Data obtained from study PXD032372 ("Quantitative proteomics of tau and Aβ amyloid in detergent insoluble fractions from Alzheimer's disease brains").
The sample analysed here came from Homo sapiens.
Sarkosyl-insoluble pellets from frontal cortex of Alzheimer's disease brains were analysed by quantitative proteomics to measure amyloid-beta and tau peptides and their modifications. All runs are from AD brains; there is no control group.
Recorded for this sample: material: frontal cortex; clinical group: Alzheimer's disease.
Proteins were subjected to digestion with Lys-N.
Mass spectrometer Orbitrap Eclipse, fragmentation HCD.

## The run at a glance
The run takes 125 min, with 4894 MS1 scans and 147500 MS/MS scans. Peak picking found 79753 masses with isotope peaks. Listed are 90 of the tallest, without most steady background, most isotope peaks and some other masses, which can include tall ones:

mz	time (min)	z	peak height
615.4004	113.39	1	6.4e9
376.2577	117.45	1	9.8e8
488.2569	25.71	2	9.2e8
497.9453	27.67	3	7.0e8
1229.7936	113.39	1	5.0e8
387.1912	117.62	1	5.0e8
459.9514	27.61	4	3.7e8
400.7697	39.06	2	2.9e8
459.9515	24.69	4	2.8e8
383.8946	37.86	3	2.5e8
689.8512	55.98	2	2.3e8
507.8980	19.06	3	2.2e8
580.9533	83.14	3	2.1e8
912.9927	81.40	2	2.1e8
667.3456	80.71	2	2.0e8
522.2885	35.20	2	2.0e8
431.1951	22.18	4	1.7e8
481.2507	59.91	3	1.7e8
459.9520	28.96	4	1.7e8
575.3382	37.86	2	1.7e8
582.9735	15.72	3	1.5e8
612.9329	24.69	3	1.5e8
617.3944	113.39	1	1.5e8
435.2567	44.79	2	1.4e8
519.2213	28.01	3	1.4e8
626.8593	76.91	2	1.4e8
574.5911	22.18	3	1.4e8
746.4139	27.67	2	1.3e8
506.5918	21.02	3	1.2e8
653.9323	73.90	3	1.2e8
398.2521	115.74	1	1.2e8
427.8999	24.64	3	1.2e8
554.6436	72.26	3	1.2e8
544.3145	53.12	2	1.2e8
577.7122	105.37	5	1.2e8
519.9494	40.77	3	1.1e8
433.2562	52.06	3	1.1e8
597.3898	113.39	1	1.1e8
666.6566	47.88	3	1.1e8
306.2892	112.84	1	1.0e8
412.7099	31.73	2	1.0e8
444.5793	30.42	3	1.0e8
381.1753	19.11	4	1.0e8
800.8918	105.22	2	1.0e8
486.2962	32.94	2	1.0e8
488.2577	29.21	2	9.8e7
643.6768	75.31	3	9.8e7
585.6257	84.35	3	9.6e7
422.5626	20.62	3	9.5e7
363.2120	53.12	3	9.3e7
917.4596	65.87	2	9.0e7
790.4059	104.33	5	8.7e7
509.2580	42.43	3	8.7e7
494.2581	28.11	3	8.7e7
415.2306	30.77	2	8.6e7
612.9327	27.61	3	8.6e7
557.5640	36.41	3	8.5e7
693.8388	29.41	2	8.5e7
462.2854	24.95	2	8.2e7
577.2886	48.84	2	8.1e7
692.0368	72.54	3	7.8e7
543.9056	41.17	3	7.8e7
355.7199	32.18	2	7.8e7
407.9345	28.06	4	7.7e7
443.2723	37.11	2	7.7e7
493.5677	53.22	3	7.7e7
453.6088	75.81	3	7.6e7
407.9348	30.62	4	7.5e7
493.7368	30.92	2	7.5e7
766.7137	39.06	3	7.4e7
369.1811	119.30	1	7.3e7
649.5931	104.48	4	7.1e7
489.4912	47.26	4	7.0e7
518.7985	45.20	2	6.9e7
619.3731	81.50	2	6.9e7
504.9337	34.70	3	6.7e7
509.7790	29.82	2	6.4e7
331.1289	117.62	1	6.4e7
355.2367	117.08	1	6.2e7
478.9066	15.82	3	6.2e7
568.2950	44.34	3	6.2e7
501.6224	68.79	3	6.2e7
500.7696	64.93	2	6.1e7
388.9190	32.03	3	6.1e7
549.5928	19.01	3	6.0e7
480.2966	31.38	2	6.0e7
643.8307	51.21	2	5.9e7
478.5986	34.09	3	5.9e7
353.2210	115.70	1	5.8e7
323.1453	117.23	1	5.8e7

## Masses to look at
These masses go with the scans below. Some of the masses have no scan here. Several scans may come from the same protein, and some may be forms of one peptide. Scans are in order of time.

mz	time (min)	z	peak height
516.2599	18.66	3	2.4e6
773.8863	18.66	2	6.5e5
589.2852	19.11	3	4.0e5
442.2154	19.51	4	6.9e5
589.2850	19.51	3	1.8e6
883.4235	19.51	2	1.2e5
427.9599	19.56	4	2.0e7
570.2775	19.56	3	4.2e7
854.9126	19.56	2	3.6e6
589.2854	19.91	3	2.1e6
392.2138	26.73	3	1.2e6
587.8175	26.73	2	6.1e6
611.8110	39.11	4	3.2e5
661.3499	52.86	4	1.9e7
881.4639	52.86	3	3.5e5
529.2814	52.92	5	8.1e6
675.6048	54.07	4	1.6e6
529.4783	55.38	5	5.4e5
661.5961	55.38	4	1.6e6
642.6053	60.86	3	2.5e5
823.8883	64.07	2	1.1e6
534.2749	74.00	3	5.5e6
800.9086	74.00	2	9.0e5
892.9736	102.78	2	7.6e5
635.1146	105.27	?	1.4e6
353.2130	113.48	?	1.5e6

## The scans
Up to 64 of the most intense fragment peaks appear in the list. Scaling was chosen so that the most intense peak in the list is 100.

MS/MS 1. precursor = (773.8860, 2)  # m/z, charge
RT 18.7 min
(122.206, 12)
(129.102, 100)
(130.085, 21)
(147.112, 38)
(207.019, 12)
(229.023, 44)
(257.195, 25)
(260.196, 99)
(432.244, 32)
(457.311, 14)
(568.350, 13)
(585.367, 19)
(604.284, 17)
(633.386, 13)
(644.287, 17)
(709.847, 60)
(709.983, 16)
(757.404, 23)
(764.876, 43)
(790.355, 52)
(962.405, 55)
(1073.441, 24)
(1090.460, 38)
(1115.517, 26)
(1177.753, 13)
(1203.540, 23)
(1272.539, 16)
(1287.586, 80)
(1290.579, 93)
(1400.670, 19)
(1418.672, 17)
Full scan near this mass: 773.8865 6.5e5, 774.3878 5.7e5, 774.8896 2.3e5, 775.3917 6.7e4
Ranked matches: {"KKSIQGDGEGDGDLK": "99%"}
Protein: Beta-soluble NSF attachment protein (NAPB, Q9H115)
Explained peaks:
147.112	y1
260.196	y2
432.244	y4
604.284	y6
790.355	y8
962.405	y10
1090.460	y11
1203.540	y12
1290.579	y13
1418.672	y14
709.847	y14(2+)
257.195	b2
457.311	b4
585.367	b5
1115.517	b11
1287.586	b13
644.287	b13(2+)
1400.670	b14
129.102	y1-18
130.085	y1-17
1073.441	y11-17
568.350	b5-17
764.876	prec-18(2+)

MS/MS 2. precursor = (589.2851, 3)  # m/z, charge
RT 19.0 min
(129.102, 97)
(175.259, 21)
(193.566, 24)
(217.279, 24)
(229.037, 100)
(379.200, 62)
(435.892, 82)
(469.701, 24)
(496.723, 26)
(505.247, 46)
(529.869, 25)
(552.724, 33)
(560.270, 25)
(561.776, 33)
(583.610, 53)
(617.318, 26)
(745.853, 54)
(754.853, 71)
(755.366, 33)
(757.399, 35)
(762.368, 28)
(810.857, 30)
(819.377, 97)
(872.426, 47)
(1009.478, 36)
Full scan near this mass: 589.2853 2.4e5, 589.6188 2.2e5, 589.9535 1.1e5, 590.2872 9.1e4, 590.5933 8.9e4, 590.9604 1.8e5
Ranked matches: {"KEEQELHDIH(cam)STRS": "35%"}
Protein: Neuronal membrane glycoprotein M6-a (GPM6A, P51674), if the peptide is right
Explained peaks:
757.399	y6
379.200	y6(2+)
872.426	y7
505.247	y8(2+)
754.853	y12(2+)
819.377	y13(2+)
1009.478	b8
561.776	b9(2+)
745.853	y12-18(2+)
810.857	y13-17(2+)
496.723	b8-17(2+)
583.610	prec-17(3+)

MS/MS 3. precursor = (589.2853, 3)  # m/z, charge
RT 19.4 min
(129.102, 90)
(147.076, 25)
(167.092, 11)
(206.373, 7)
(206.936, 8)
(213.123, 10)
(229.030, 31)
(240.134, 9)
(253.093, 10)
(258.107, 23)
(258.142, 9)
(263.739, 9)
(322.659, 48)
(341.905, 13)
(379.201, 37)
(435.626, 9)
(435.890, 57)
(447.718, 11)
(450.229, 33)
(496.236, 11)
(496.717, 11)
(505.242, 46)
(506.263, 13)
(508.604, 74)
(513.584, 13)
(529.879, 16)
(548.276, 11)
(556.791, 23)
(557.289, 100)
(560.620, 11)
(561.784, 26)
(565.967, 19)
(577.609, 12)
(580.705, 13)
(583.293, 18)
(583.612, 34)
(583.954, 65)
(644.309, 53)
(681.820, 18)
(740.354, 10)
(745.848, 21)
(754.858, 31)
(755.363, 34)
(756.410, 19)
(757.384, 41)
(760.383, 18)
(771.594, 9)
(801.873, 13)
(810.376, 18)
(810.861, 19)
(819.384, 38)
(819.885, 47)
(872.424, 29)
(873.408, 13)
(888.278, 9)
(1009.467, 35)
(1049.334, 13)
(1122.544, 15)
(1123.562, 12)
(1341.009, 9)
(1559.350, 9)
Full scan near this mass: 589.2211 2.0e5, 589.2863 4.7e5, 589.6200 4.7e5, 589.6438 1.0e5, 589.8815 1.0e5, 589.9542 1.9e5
Ranked matches: {"KEEQELHDIH(cam)STRS": "90%"}
Protein: Neuronal membrane glycoprotein M6-a (GPM6A, P51674)
Explained peaks:
450.229	y4
644.309	y5
322.659	y5(2+)
379.201	y6(2+)
872.424	y7
754.858	y12(2+)
819.384	y13(2+)
258.142	b2
757.384	b6
447.718	b7(2+)
1009.467	b8
505.242	b8(2+)
1122.544	b9
561.784	b9(2+)
681.820	y11-17(2+)
745.848	y12-18(2+)
810.376	y13-18(2+)
810.861	y13-17(2+)
240.134	b2-18
740.354	b6-17
496.236	b8-18(2+)
496.717	b8-17(2+)
583.293	prec-18(3+)
583.612	prec-17(3+)
253.093	int(HD)
258.107	int(EQ)
755.363	y12(2+) iso1
819.885	y13(2+) iso1

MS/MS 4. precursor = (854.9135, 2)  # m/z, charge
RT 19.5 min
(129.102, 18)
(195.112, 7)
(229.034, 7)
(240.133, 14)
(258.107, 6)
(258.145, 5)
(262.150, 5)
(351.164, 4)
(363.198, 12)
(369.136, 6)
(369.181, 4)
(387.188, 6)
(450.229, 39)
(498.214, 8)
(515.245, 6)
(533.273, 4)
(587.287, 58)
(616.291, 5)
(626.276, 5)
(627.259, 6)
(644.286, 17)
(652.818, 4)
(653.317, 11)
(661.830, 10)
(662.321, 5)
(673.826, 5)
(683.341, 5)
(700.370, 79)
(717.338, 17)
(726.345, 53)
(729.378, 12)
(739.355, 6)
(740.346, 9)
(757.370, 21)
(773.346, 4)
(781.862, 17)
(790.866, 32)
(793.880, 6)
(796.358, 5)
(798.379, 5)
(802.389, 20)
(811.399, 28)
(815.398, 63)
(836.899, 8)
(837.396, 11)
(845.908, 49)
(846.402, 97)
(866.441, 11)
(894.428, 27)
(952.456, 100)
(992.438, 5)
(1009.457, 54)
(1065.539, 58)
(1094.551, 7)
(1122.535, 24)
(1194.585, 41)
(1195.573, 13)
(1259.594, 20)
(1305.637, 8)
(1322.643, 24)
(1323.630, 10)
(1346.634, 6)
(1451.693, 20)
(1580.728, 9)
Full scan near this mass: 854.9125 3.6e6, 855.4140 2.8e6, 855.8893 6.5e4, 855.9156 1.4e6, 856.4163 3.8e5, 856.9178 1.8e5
Relative to scan 3, the neutral mass is about 57.02 Da lighter. The peaks in common include that scan's b2, b6, b8, b9 and y4. Shifted by that mass, divided by the ion's charge: that scan's y5 to 587.287, y7 to 815.398, y12(2+) to 726.345, y13(2+) to 790.866.
Ranked matches: {"KEEQELHDIHSTRS": "99%"}
Protein: Neuronal membrane glycoprotein M6-a (GPM6A, P51674)
Explained peaks:
262.150	y2
363.198	y3
450.229	y4
587.287	y5
700.370	y6
815.398	y7
952.456	y8
1065.539	y9
533.273	y9(2+)
1194.585	y10
1322.643	y11
661.830	y11(2+)
1451.693	y12
726.345	y12(2+)
1580.728	y13
790.866	y13(2+)
258.145	b2
387.188	b3
515.245	b4
644.286	b5
757.370	b6
894.428	b7
1009.457	b8
1122.535	b9
1259.594	b10
1346.634	b11
673.826	b11(2+)
802.389	b13(2+)
683.341	y6-17
798.379	y7-17
652.818	y11-18(2+)
653.317	y11-17(2+)
717.338	y12-18(2+)
781.862	y13-18(2+)
240.133	b2-18
498.214	b4-17
626.276	b5-18
627.259	b5-17
739.355	b6-18
740.346	b6-17
992.438	b8-17
793.880	b13-17(2+)
616.291	a5
729.378	a6
1094.551	a9
845.908	prec-18(2+)
846.402	prec-17(2+)
258.107	int(EQ)

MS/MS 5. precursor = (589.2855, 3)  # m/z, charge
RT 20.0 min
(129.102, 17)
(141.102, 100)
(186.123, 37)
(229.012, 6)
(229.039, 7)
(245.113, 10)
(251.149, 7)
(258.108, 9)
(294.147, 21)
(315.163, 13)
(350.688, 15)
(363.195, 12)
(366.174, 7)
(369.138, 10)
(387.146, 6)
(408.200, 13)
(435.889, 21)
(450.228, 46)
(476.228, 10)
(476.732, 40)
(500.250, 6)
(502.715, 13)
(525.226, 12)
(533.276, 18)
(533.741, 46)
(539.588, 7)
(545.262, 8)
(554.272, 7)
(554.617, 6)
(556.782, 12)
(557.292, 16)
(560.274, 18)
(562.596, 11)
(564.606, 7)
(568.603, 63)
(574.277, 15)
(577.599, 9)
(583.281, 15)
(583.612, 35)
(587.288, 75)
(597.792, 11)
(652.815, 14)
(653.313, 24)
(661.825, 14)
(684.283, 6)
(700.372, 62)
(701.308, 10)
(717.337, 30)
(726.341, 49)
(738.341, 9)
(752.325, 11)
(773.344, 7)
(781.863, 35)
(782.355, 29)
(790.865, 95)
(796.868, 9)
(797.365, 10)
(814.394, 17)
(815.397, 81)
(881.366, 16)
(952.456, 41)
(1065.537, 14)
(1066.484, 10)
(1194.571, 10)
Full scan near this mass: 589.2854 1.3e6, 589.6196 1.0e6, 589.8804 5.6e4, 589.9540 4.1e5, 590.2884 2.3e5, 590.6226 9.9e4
Compared with scan 4, the neutral mass is about 57.02 Da heavier. Recurring here: that scan's y7, y8, y9, y9(2+), y10, y11(2+), y12(2+) and y13(2+). Moved by the same mass: scan 4's b2 to 315.163, b5 to 701.308, b6 to 814.394, b8 to 1066.484.
Ranked matches: {"K(cam)EEQELHDIHSTRS": "65%", "(cam)-KEEQELHDIHSTRS": "25%"}
Protein: Neuronal membrane glycoprotein M6-a (GPM6A, P51674)
Explained peaks (top candidate):
363.195	y3
450.228	y4
587.288	y5
294.147	y5(2+)
700.372	y6
350.688	y6(2+)
815.397	y7
408.200	y7(2+)
952.456	y8
476.732	y8(2+)
1065.537	y9
533.276	y9(2+)
1194.571	y10
597.792	y10(2+)
661.825	y11(2+)
726.341	y12(2+)
790.865	y13(2+)
315.163	b2
701.308	b5
814.394	b6
476.228	b7(2+)
1066.484	b8
533.741	b8(2+)
652.815	y11-18(2+)
653.313	y11-17(2+)
717.337	y12-18(2+)
781.863	y13-18(2+)
782.355	y13-17(2+)
684.283	b5-17
797.365	b6-17
525.226	b8-17(2+)
583.281	prec-18(3+)
583.612	prec-17(3+)
251.149	int(LH)
258.108	int(EQ)
366.174	int(LHD)
369.138	int(EEQ-18)
387.146	int(EEQ)

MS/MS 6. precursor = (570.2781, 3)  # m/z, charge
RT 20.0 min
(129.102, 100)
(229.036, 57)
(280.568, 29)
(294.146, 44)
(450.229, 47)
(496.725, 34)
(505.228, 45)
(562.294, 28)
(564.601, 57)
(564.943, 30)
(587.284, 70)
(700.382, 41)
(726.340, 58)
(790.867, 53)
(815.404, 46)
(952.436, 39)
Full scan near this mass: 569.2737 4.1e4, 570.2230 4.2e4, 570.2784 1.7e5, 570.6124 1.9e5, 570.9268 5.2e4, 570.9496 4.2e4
Same neutral mass as scan 4, at another charge. Recurring here: that scan's y4, y5, y6, y7, y8, y12(2+) and y13(2+).
Ranked matches: {"KEEQELHDIHSTRS": "90%"}
Protein: Neuronal membrane glycoprotein M6-a (GPM6A, P51674)
Explained peaks:
450.229	y4
587.284	y5
294.146	y5(2+)
700.382	y6
815.404	y7
952.436	y8
726.340	y12(2+)
790.867	y13(2+)
505.228	b8(2+)
496.725	b8-17(2+)
564.601	prec-17(3+)

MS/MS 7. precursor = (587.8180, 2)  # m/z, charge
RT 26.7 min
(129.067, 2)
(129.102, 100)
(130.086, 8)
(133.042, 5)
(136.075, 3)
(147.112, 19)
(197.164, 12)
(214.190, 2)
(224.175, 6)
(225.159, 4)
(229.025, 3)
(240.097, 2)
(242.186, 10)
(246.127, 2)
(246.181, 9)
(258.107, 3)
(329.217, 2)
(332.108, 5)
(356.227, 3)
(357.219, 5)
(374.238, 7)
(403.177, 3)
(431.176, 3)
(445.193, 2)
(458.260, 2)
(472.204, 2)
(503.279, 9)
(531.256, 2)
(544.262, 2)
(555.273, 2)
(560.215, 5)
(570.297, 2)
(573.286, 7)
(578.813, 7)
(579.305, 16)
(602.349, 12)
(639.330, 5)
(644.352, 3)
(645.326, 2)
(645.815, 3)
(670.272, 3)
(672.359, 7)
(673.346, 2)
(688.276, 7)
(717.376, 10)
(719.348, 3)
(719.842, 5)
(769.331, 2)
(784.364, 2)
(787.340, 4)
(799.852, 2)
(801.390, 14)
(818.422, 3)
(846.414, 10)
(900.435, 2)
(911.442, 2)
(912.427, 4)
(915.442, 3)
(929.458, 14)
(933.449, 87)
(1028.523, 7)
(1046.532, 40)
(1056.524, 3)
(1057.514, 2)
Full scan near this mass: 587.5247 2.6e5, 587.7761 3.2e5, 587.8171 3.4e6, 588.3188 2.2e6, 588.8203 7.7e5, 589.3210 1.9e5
Ranked matches: {"KLSEDVEQVK": "99%"}
Protein: Syntaxin-1B (STX1B, P61266)
Explained peaks:
147.112	y1
246.181	y2
374.238	y3
503.279	y4
602.349	y5
717.376	y6
846.414	y7
933.449	y8
1046.532	y9
242.186	b2
329.217	b3
458.260	b4
573.286	b5
672.359	b6
801.390	b7
929.458	b8
1028.523	b9
129.102	y1-18
130.086	y1-17
356.227	y3-18
915.442	y8-18
224.175	b2-18
225.159	b2-17
555.273	b5-18
784.364	b7-17
911.442	b8-18
912.427	b8-17
214.190	a2
578.813	prec-18(2+)
579.305	prec-17(2+)
240.097	int(EQ-18)
258.107	int(EQ)
332.108	int(SED)
431.176	int(SEDV)
445.193	int(LSED)
472.204	int(DVEQ)

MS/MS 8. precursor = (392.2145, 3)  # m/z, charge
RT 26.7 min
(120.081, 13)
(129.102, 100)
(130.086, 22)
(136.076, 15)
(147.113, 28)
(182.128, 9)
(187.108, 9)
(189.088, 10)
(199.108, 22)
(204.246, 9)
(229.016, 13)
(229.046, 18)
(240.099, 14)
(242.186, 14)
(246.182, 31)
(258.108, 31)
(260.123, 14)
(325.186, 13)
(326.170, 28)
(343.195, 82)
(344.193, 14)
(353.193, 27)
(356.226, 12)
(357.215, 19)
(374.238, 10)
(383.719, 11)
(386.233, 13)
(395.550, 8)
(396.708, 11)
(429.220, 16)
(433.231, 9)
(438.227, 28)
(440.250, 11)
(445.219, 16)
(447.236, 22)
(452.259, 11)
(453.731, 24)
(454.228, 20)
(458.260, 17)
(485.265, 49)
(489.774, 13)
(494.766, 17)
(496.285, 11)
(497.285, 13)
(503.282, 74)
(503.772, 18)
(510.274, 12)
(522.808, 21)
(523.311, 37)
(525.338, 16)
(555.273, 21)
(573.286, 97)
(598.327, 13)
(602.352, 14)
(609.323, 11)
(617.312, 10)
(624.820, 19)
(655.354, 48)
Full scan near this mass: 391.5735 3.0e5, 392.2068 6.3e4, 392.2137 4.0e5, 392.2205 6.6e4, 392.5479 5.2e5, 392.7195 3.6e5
The same neutral mass as scan 7, in a different charge state and at about the same time. Shared peaks include scan 7's b2, b4, b5, y1, y2, y3, y4 and y5.
Ranked matches: {"KLSEDVEQVK": "99%"}
Protein: Syntaxin-1B (STX1B, P61266)
Explained peaks:
147.113	y1
246.182	y2
374.238	y3
503.282	y4
602.352	y5
242.186	b2
458.260	b4
573.286	b5
129.102	y1-18
130.086	y1-17
357.215	y3-17
440.250	b4-18
555.273	b5-18

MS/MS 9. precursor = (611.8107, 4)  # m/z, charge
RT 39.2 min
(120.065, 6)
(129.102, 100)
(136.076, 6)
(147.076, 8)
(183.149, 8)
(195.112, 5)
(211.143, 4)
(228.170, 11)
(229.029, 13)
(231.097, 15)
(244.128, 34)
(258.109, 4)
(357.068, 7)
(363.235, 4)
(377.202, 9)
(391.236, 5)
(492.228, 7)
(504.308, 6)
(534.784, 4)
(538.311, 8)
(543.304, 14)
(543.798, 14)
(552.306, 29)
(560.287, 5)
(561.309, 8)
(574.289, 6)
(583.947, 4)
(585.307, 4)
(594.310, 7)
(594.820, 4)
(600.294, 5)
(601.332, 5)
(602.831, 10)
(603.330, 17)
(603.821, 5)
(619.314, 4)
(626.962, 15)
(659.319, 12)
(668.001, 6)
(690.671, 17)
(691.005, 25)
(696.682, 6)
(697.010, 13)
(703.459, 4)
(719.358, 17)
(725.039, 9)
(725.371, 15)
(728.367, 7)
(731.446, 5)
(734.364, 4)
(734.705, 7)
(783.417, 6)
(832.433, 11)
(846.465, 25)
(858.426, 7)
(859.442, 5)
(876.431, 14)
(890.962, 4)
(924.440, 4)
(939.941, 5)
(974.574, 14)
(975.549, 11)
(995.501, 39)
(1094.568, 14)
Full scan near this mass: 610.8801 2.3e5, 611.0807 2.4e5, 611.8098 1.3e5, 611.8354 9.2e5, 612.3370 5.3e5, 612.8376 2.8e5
Ranked matches: {"KEQPLMPARSPDSKIQMVSSSQ": "60%"}
Protein: PDZ domain-containing protein 2 (PDZD2, O15018), if the peptide is right
Explained peaks:
147.076	y1
1094.568	y10
859.442	y16(2+)
719.358	b13(2+)
783.417	b14(2+)
561.309	b10-17(2+)

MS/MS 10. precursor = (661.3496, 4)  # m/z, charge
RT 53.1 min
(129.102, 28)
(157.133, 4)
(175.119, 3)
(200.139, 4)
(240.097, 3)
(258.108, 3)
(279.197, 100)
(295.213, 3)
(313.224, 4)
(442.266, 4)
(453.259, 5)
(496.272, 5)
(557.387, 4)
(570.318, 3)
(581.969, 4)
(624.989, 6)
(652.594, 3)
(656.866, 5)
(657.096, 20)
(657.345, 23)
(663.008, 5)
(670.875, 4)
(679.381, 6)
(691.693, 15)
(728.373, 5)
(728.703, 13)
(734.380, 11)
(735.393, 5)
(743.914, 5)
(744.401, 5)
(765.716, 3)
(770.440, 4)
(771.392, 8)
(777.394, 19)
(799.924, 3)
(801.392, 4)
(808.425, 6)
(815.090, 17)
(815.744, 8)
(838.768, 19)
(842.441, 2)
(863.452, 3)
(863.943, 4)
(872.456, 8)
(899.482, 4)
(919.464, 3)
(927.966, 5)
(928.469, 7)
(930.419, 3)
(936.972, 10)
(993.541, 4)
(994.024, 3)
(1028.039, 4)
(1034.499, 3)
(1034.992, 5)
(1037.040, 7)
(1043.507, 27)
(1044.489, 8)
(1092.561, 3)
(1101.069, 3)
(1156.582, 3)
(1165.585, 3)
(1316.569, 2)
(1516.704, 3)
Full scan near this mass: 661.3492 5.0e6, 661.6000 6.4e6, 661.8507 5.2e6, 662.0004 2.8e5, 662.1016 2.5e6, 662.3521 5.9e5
Ranked matches: {"KAIEQSIEQEEGLNRSSADLRIR": "99%"}
Protein: Syntaxin-1B (STX1B, P61266)
Explained peaks:
175.119	y1
557.387	y4
279.197	y4(2+)
679.381	y12(2+)
453.259	y12(3+)
743.914	y13(2+)
496.272	y13(3+)
808.425	y14(2+)
872.456	y15(2+)
581.969	y15(3+)
936.972	y16(2+)
624.989	y16(3+)
1037.040	y18(2+)
691.693	y18(3+)
1101.069	y19(2+)
734.380	y19(3+)
1165.585	y20(2+)
777.394	y20(3+)
815.090	y21(3+)
838.768	y22(3+)
200.139	b2
313.224	b3
442.266	b4
570.318	b5
770.440	b7
899.482	b8
1156.582	b10
728.373	b13(2+)
863.452	b15(2+)
1043.507	b19(2+)
670.875	y12-17(2+)
735.393	y13-17(2+)
799.924	y14-17(2+)
863.943	y15-17(2+)
927.966	y16-18(2+)
928.469	y16-17(2+)
1028.039	y18-18(2+)
1092.561	y19-17(2+)
295.213	b3-18
1034.499	b19-18(2+)
1034.992	b19-17(2+)
657.096	prec-17(4+)
240.097	int(EQ-18)
258.108	int(EQ)
657.345	prec-17(4+) iso1

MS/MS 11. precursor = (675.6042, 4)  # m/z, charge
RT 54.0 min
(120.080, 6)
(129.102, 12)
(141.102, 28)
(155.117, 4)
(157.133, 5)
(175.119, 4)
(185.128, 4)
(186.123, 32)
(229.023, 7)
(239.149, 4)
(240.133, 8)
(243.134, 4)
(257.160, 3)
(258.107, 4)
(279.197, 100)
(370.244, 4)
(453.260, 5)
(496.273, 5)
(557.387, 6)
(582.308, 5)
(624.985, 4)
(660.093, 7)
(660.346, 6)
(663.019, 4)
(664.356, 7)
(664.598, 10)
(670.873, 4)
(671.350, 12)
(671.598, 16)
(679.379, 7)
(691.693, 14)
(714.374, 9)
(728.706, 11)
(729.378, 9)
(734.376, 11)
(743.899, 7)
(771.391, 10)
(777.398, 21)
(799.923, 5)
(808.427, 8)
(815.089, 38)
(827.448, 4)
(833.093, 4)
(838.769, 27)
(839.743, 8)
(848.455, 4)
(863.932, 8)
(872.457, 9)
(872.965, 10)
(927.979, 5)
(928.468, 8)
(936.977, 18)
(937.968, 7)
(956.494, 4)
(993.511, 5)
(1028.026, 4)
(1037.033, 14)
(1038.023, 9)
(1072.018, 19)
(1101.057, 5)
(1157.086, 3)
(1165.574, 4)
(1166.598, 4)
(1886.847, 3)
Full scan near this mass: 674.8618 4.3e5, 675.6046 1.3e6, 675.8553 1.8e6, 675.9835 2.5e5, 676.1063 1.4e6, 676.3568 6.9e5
Relative to scan 10, the neutral mass is about 57.02 Da heavier. Recurring here: scan 10's y18(2+), y18(3+), y19(2+), y19(3+), y20(2+), y20(3+), y21(3+) and y22(3+). Moved by the same mass, divided by the ion's charge: scan 10's b2 to 257.160, b3 to 370.244, b7 to 827.448, b8 to 956.494, b19(2+) to 1072.018.
Ranked matches: {"K(cam)AIEQSIEQEEGLNRSSADLRIR": "55%", "(cam)-KAIEQSIEQEEGLNRSSADLRIR": "30%"}
Protein: Syntaxin-1B (STX1B, P61266)
Explained peaks (top candidate):
175.119	y1
557.387	y4
279.197	y4(2+)
679.379	y12(2+)
453.260	y12(3+)
743.899	y13(2+)
496.273	y13(3+)
808.427	y14(2+)
872.457	y15(2+)
936.977	y16(2+)
624.985	y16(3+)
993.511	y17(2+)
1037.033	y18(2+)
691.693	y18(3+)
1101.057	y19(2+)
734.376	y19(3+)
1165.574	y20(2+)
777.398	y20(3+)
815.089	y21(3+)
838.769	y22(3+)
257.160	b2
370.244	b3
714.374	b6
827.448	b7
956.494	b8
1072.018	b19(2+)
670.873	y12-17(2+)
799.923	y14-17(2+)
863.932	y15-17(2+)
927.979	y16-18(2+)
928.468	y16-17(2+)
1028.026	y18-18(2+)
1157.086	y20-17(2+)
239.149	b2-18
240.133	b2-17
120.080	b2-18(2+)
671.350	prec-17(4+)
157.133	int(AI-28)
185.128	int(AI)
243.134	int(IE)
258.107	int(EQ)
671.598	prec-17(4+) iso1
872.965	y15(2+) iso1

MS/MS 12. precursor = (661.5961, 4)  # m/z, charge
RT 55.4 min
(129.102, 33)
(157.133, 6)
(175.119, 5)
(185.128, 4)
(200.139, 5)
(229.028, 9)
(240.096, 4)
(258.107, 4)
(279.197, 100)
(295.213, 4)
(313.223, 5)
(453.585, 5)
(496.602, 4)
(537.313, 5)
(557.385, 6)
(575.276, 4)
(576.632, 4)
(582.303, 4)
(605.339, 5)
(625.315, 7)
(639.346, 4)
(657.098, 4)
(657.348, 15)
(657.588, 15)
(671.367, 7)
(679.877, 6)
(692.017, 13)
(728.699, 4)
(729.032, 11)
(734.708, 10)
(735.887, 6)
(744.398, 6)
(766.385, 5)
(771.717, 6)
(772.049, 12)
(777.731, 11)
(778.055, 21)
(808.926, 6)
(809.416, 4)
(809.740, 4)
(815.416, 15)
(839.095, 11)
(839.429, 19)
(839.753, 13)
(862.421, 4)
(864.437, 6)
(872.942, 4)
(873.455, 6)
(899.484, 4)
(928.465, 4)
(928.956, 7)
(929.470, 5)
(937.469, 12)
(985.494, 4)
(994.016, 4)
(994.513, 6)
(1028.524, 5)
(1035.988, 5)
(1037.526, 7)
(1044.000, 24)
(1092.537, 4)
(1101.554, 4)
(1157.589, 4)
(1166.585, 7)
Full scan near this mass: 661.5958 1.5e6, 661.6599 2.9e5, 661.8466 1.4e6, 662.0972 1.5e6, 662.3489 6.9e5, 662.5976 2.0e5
Against scan 10, the neutral mass is about 0.99 Da heavier. The peaks in common include scan 10's b2, b3, b8, y1, y4 and y4(2+). Moved by the same mass, divided by the ion's charge: that scan's b19(2+) to 1044.000, y12(2+) to 679.877, y12(3+) to 453.585, y13(2+) to 744.398, y13(3+) to 496.602.
Ranked matches: {"KAIEQSIEQEEGLN(deam)RSSADLRIR": "95%"}
Protein: Syntaxin-1B (STX1B, P61266)
Explained peaks:
175.119	y1
557.385	y4
279.197	y4(2+)
537.313	y9(2+)
679.877	y12(2+)
453.585	y12(3+)
744.398	y13(2+)
496.602	y13(3+)
808.926	y14(2+)
872.942	y15(2+)
582.303	y15(3+)
937.469	y16(2+)
625.315	y16(3+)
994.016	y17(2+)
1037.526	y18(2+)
692.017	y18(3+)
1101.554	y19(2+)
734.708	y19(3+)
777.731	y20(3+)
815.416	y21(3+)
839.095	y22(3+)
200.139	b2
313.223	b3
657.348	b6
899.484	b8
1044.000	b19(2+)
671.367	y12-17(2+)
735.887	y13-17(2+)
864.437	y15-17(2+)
928.465	y16-18(2+)
928.956	y16-17(2+)
985.494	y17-17(2+)
1028.524	y18-18(2+)
1092.537	y19-18(2+)
295.213	b3-18
639.346	b6-18
657.098	prec-18(4+)
157.133	int(AI-28)
185.128	int(AI)
240.096	int(EQ-18)
258.107	int(EQ)
839.429	y22(3+) iso1
994.513	y17(2+) iso1

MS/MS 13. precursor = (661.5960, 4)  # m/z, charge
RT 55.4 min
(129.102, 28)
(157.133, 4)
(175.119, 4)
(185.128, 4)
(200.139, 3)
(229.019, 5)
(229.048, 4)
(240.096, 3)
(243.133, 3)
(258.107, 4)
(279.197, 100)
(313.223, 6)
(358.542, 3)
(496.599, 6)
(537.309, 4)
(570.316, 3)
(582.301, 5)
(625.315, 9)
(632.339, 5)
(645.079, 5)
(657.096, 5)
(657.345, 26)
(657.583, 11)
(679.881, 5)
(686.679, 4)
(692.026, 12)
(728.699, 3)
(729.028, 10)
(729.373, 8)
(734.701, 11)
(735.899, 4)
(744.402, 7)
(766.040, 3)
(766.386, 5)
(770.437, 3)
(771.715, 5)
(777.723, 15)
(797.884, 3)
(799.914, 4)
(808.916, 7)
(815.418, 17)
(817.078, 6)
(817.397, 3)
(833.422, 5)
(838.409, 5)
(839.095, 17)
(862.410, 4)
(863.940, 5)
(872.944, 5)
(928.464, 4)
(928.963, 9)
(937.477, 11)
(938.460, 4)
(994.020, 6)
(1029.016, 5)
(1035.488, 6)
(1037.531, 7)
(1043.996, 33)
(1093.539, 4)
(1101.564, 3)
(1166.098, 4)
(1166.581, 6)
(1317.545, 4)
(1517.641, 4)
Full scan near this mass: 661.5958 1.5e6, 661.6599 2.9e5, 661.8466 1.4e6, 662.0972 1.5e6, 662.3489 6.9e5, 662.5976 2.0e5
The same precursor as scan 12 and at about the same time. Recurring here: scan 12's y17(2+), y18(2+), y18(3+), y19(2+), y19(3+), y20(3+), y21(3+) and y22(3+).
Ranked matches: {"KAIEQSIEQEEGLN(deam)RSSADLRIR": "95%"}
Protein: Syntaxin-1B (STX1B, P61266)
Explained peaks:
175.119	y1
279.197	y4(2+)
537.309	y9(2+)
358.542	y9(3+)
679.881	y12(2+)
744.402	y13(2+)
496.599	y13(3+)
808.916	y14(2+)
872.944	y15(2+)
582.301	y15(3+)
937.477	y16(2+)
625.315	y16(3+)
994.020	y17(2+)
1037.531	y18(2+)
692.026	y18(3+)
1101.564	y19(2+)
734.701	y19(3+)
1166.098	y20(2+)
777.723	y20(3+)
815.418	y21(3+)
839.095	y22(3+)
200.139	b2
313.223	b3
570.316	b5
657.345	b6
770.437	b7
863.940	b15(2+)
1043.996	b19(2+)
735.899	y13-17(2+)
799.914	y14-18(2+)
928.464	y16-18(2+)
928.963	y16-17(2+)
1029.016	y18-17(2+)
1035.488	b19-17(2+)
657.096	prec-18(4+)
157.133	int(AI-28)
185.128	int(AI)
240.096	int(EQ-18)
243.133	int(IE)
258.107	int(EQ)

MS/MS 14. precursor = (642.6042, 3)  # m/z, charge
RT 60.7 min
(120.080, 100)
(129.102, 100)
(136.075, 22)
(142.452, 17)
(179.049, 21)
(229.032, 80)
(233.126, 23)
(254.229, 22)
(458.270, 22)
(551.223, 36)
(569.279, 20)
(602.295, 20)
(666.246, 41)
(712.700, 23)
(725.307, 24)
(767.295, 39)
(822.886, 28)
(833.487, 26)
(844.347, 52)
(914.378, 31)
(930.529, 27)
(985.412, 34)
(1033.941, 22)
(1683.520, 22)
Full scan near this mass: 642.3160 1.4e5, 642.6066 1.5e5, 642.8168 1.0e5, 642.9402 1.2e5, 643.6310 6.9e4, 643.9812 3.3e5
Ranked matches: {"KYEEM(ox)FPAFTDSREC(cam)": "99%"}
Protein: Beta-soluble NSF attachment protein (NAPB, Q9H115)
Explained peaks:
179.049	y1
551.223	y4
666.246	y5
767.295	y6
914.378	y7
985.412	y8
844.347	b6
120.080	imm F
136.075	imm Y

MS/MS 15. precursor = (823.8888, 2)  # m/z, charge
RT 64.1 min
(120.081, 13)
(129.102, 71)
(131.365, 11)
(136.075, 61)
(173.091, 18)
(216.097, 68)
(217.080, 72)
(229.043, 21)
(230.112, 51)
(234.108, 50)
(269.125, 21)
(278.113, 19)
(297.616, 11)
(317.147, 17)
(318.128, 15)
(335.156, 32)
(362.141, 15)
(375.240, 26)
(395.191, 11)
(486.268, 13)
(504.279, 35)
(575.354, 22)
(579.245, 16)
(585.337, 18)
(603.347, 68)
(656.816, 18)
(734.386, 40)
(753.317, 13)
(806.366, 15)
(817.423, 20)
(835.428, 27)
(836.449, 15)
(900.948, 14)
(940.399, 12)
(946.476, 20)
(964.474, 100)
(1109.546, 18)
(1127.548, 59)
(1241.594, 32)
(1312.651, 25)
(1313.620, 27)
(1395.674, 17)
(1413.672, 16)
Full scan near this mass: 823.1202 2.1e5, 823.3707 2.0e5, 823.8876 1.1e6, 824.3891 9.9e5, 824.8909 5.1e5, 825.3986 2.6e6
Ranked matches: {"KFVEVMTEYNATQS": "99%"}
Protein: Syntaxin-1B (STX1B, P61266)
Explained peaks:
234.108	y2
335.156	y3
375.240	b3
504.279	b4
603.347	b5
734.386	b6
835.428	b7
964.474	b8
1127.548	b9
1241.594	b10
656.816	b11(2+)
1413.672	b12
216.097	y2-18
217.080	y2-17
317.147	y3-18
318.128	y3-17
486.268	b4-18
585.337	b5-18
817.423	b7-18
946.476	b8-18
1109.546	b9-18
1395.674	b12-18
575.354	a5
173.091	int(AT)
230.112	int(TQ)
278.113	int(YN)
362.141	int(MTE)
120.081	imm F
136.075	imm Y

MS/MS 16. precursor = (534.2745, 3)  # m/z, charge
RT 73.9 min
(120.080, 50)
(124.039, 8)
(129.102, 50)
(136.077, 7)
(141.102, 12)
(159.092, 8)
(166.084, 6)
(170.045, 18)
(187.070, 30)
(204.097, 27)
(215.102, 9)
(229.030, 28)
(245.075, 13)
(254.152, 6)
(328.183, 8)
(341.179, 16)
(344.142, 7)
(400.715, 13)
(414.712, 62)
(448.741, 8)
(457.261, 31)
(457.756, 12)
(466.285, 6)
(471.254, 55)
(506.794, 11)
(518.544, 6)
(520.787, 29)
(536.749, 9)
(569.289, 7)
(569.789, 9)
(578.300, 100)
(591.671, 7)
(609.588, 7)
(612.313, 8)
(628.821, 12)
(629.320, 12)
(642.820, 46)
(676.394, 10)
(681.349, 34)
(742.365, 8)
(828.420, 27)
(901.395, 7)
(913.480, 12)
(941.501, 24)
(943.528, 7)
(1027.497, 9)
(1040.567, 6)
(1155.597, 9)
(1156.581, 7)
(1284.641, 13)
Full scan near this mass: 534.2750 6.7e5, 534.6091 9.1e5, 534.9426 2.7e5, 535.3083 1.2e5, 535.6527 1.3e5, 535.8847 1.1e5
Ranked matches: {"KAALC(cam)HFIVDELNA": "99%"}
Protein: Beta-soluble NSF attachment protein (NAPB, Q9H115)
Explained peaks:
204.097	y2
681.349	b6
341.179	b6(2+)
828.420	b7
414.712	b7(2+)
941.501	b8
471.254	b8(2+)
1040.567	b9
520.787	b9(2+)
1155.597	b10
578.300	b10(2+)
1284.641	b11
642.820	b11(2+)
187.070	y2-17
254.152	b3-17
569.289	b10-18(2+)
569.789	b10-17(2+)
215.102	int(VD)
245.075	int(DE)
328.183	int(IVD)
344.142	int(VDE)
120.080	imm F

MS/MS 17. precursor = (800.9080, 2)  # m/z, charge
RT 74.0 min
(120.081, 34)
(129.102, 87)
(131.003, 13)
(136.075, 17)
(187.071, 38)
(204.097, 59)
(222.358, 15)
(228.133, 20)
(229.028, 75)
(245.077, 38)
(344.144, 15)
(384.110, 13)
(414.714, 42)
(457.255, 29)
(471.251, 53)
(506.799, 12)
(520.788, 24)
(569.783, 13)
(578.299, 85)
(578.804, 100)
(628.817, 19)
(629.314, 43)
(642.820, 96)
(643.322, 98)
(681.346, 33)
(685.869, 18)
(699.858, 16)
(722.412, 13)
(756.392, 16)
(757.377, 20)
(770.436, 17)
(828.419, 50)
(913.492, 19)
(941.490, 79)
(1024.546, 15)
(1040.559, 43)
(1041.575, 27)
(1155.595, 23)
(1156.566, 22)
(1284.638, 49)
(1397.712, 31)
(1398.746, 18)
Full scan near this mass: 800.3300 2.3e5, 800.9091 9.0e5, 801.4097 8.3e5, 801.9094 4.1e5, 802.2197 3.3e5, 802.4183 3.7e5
Same neutral mass as scan 16, in a different charge state and at about the same time. Recurring here: scan 16's b8(2+), b9, b9(2+), b10, b10(2+), b11, b11(2+) and y2.
Ranked matches: {"KAALC(cam)HFIVDELNA": "99%"}
Protein: Beta-soluble NSF attachment protein (NAPB, Q9H115)
Explained peaks:
204.097	y2
681.346	b6
828.419	b7
414.714	b7(2+)
941.490	b8
471.251	b8(2+)
1040.559	b9
520.788	b9(2+)
1155.595	b10
578.299	b10(2+)
1284.638	b11
642.820	b11(2+)
1397.712	b12
756.392	b13(2+)
187.071	y2-17
569.783	b10-17(2+)
228.133	int(LN)
245.077	int(DE)
344.144	int(VDE)
120.081	imm F
578.804	b10(2+) iso1
643.322	b11(2+) iso1

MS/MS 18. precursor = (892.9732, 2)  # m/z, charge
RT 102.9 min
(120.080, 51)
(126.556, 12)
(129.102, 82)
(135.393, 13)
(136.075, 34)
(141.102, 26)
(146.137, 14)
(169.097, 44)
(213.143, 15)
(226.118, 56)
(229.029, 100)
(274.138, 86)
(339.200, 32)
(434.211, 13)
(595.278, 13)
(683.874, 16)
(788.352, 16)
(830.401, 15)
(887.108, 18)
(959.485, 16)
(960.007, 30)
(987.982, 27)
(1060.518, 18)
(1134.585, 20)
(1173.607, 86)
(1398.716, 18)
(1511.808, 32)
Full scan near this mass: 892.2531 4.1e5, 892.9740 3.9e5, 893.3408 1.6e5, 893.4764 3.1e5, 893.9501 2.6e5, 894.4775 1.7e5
Ranked matches: {"KDGVLVDEFGLPQIPAS": "90%"}
Protein: Charged multivesicular body protein 5 (CHMP5, Q9NZZ3)
Explained peaks:
274.138	y3
1060.518	b10
1173.607	b11
1398.716	b13
1511.808	b14
226.118	b2-18
339.200	int(LPQ)
120.080	imm F

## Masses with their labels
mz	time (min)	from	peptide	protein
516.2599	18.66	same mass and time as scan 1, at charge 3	KKSIQGDGEGDGDLK	NAPB
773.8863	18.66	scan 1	KKSIQGDGEGDGDLK	NAPB
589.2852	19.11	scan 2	KEEQELHDIH(cam)STRS (only a guess)	GPM6A, if the peptide is right
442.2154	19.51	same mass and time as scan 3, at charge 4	KEEQELHDIH(cam)STRS	GPM6A
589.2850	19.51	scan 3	KEEQELHDIH(cam)STRS	GPM6A
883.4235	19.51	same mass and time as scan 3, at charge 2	KEEQELHDIH(cam)STRS	GPM6A
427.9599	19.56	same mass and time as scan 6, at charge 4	KEEQELHDIHSTRS	GPM6A
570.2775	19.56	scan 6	KEEQELHDIHSTRS	GPM6A
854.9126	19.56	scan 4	KEEQELHDIHSTRS	GPM6A
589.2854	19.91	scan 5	K(cam)EEQELHDIHSTRS (site uncertain)	GPM6A
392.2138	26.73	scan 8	KLSEDVEQVK	STX1B
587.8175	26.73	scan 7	KLSEDVEQVK	STX1B
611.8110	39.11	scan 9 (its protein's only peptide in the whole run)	KEQPLMPARSPDSKIQMVSSSQ (uncertain)	PDZD2, if the peptide is right (rests on one peptide)
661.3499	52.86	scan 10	KAIEQSIEQEEGLNRSSADLRIR	STX1B
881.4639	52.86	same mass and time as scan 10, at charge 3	KAIEQSIEQEEGLNRSSADLRIR	STX1B
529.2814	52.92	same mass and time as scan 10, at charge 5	KAIEQSIEQEEGLNRSSADLRIR	STX1B
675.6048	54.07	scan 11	K(cam)AIEQSIEQEEGLNRSSADLRIR (site uncertain)	STX1B
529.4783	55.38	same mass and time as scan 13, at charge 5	KAIEQSIEQEEGLN(deam)RSSADLRIR	STX1B
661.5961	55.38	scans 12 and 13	KAIEQSIEQEEGLN(deam)RSSADLRIR	STX1B
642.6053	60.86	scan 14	KYEEM(ox)FPAFTDSREC(cam)	NAPB
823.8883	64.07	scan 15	KFVEVMTEYNATQS	STX1B
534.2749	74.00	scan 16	KAALC(cam)HFIVDELNA	NAPB
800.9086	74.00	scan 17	KAALC(cam)HFIVDELNA	NAPB
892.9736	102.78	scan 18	KDGVLVDEFGLPQIPAS	CHMP5
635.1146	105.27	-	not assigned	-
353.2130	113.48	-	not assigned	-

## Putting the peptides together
- Scans 1, 14, 16 and 17: 3 peptides of Beta-soluble NSF attachment protein (NAPB, Q9H115). These scans cover residues 208-221, 227-241 and 284-298 of its 298 residues.
- Scans 7, 8, 10, 11, 12, 13 and 15: 3 peptides of Syntaxin-1B (STX1B, P61266). These scans cover residues 45-54, 93-115 and 125-138 of its 288 residues.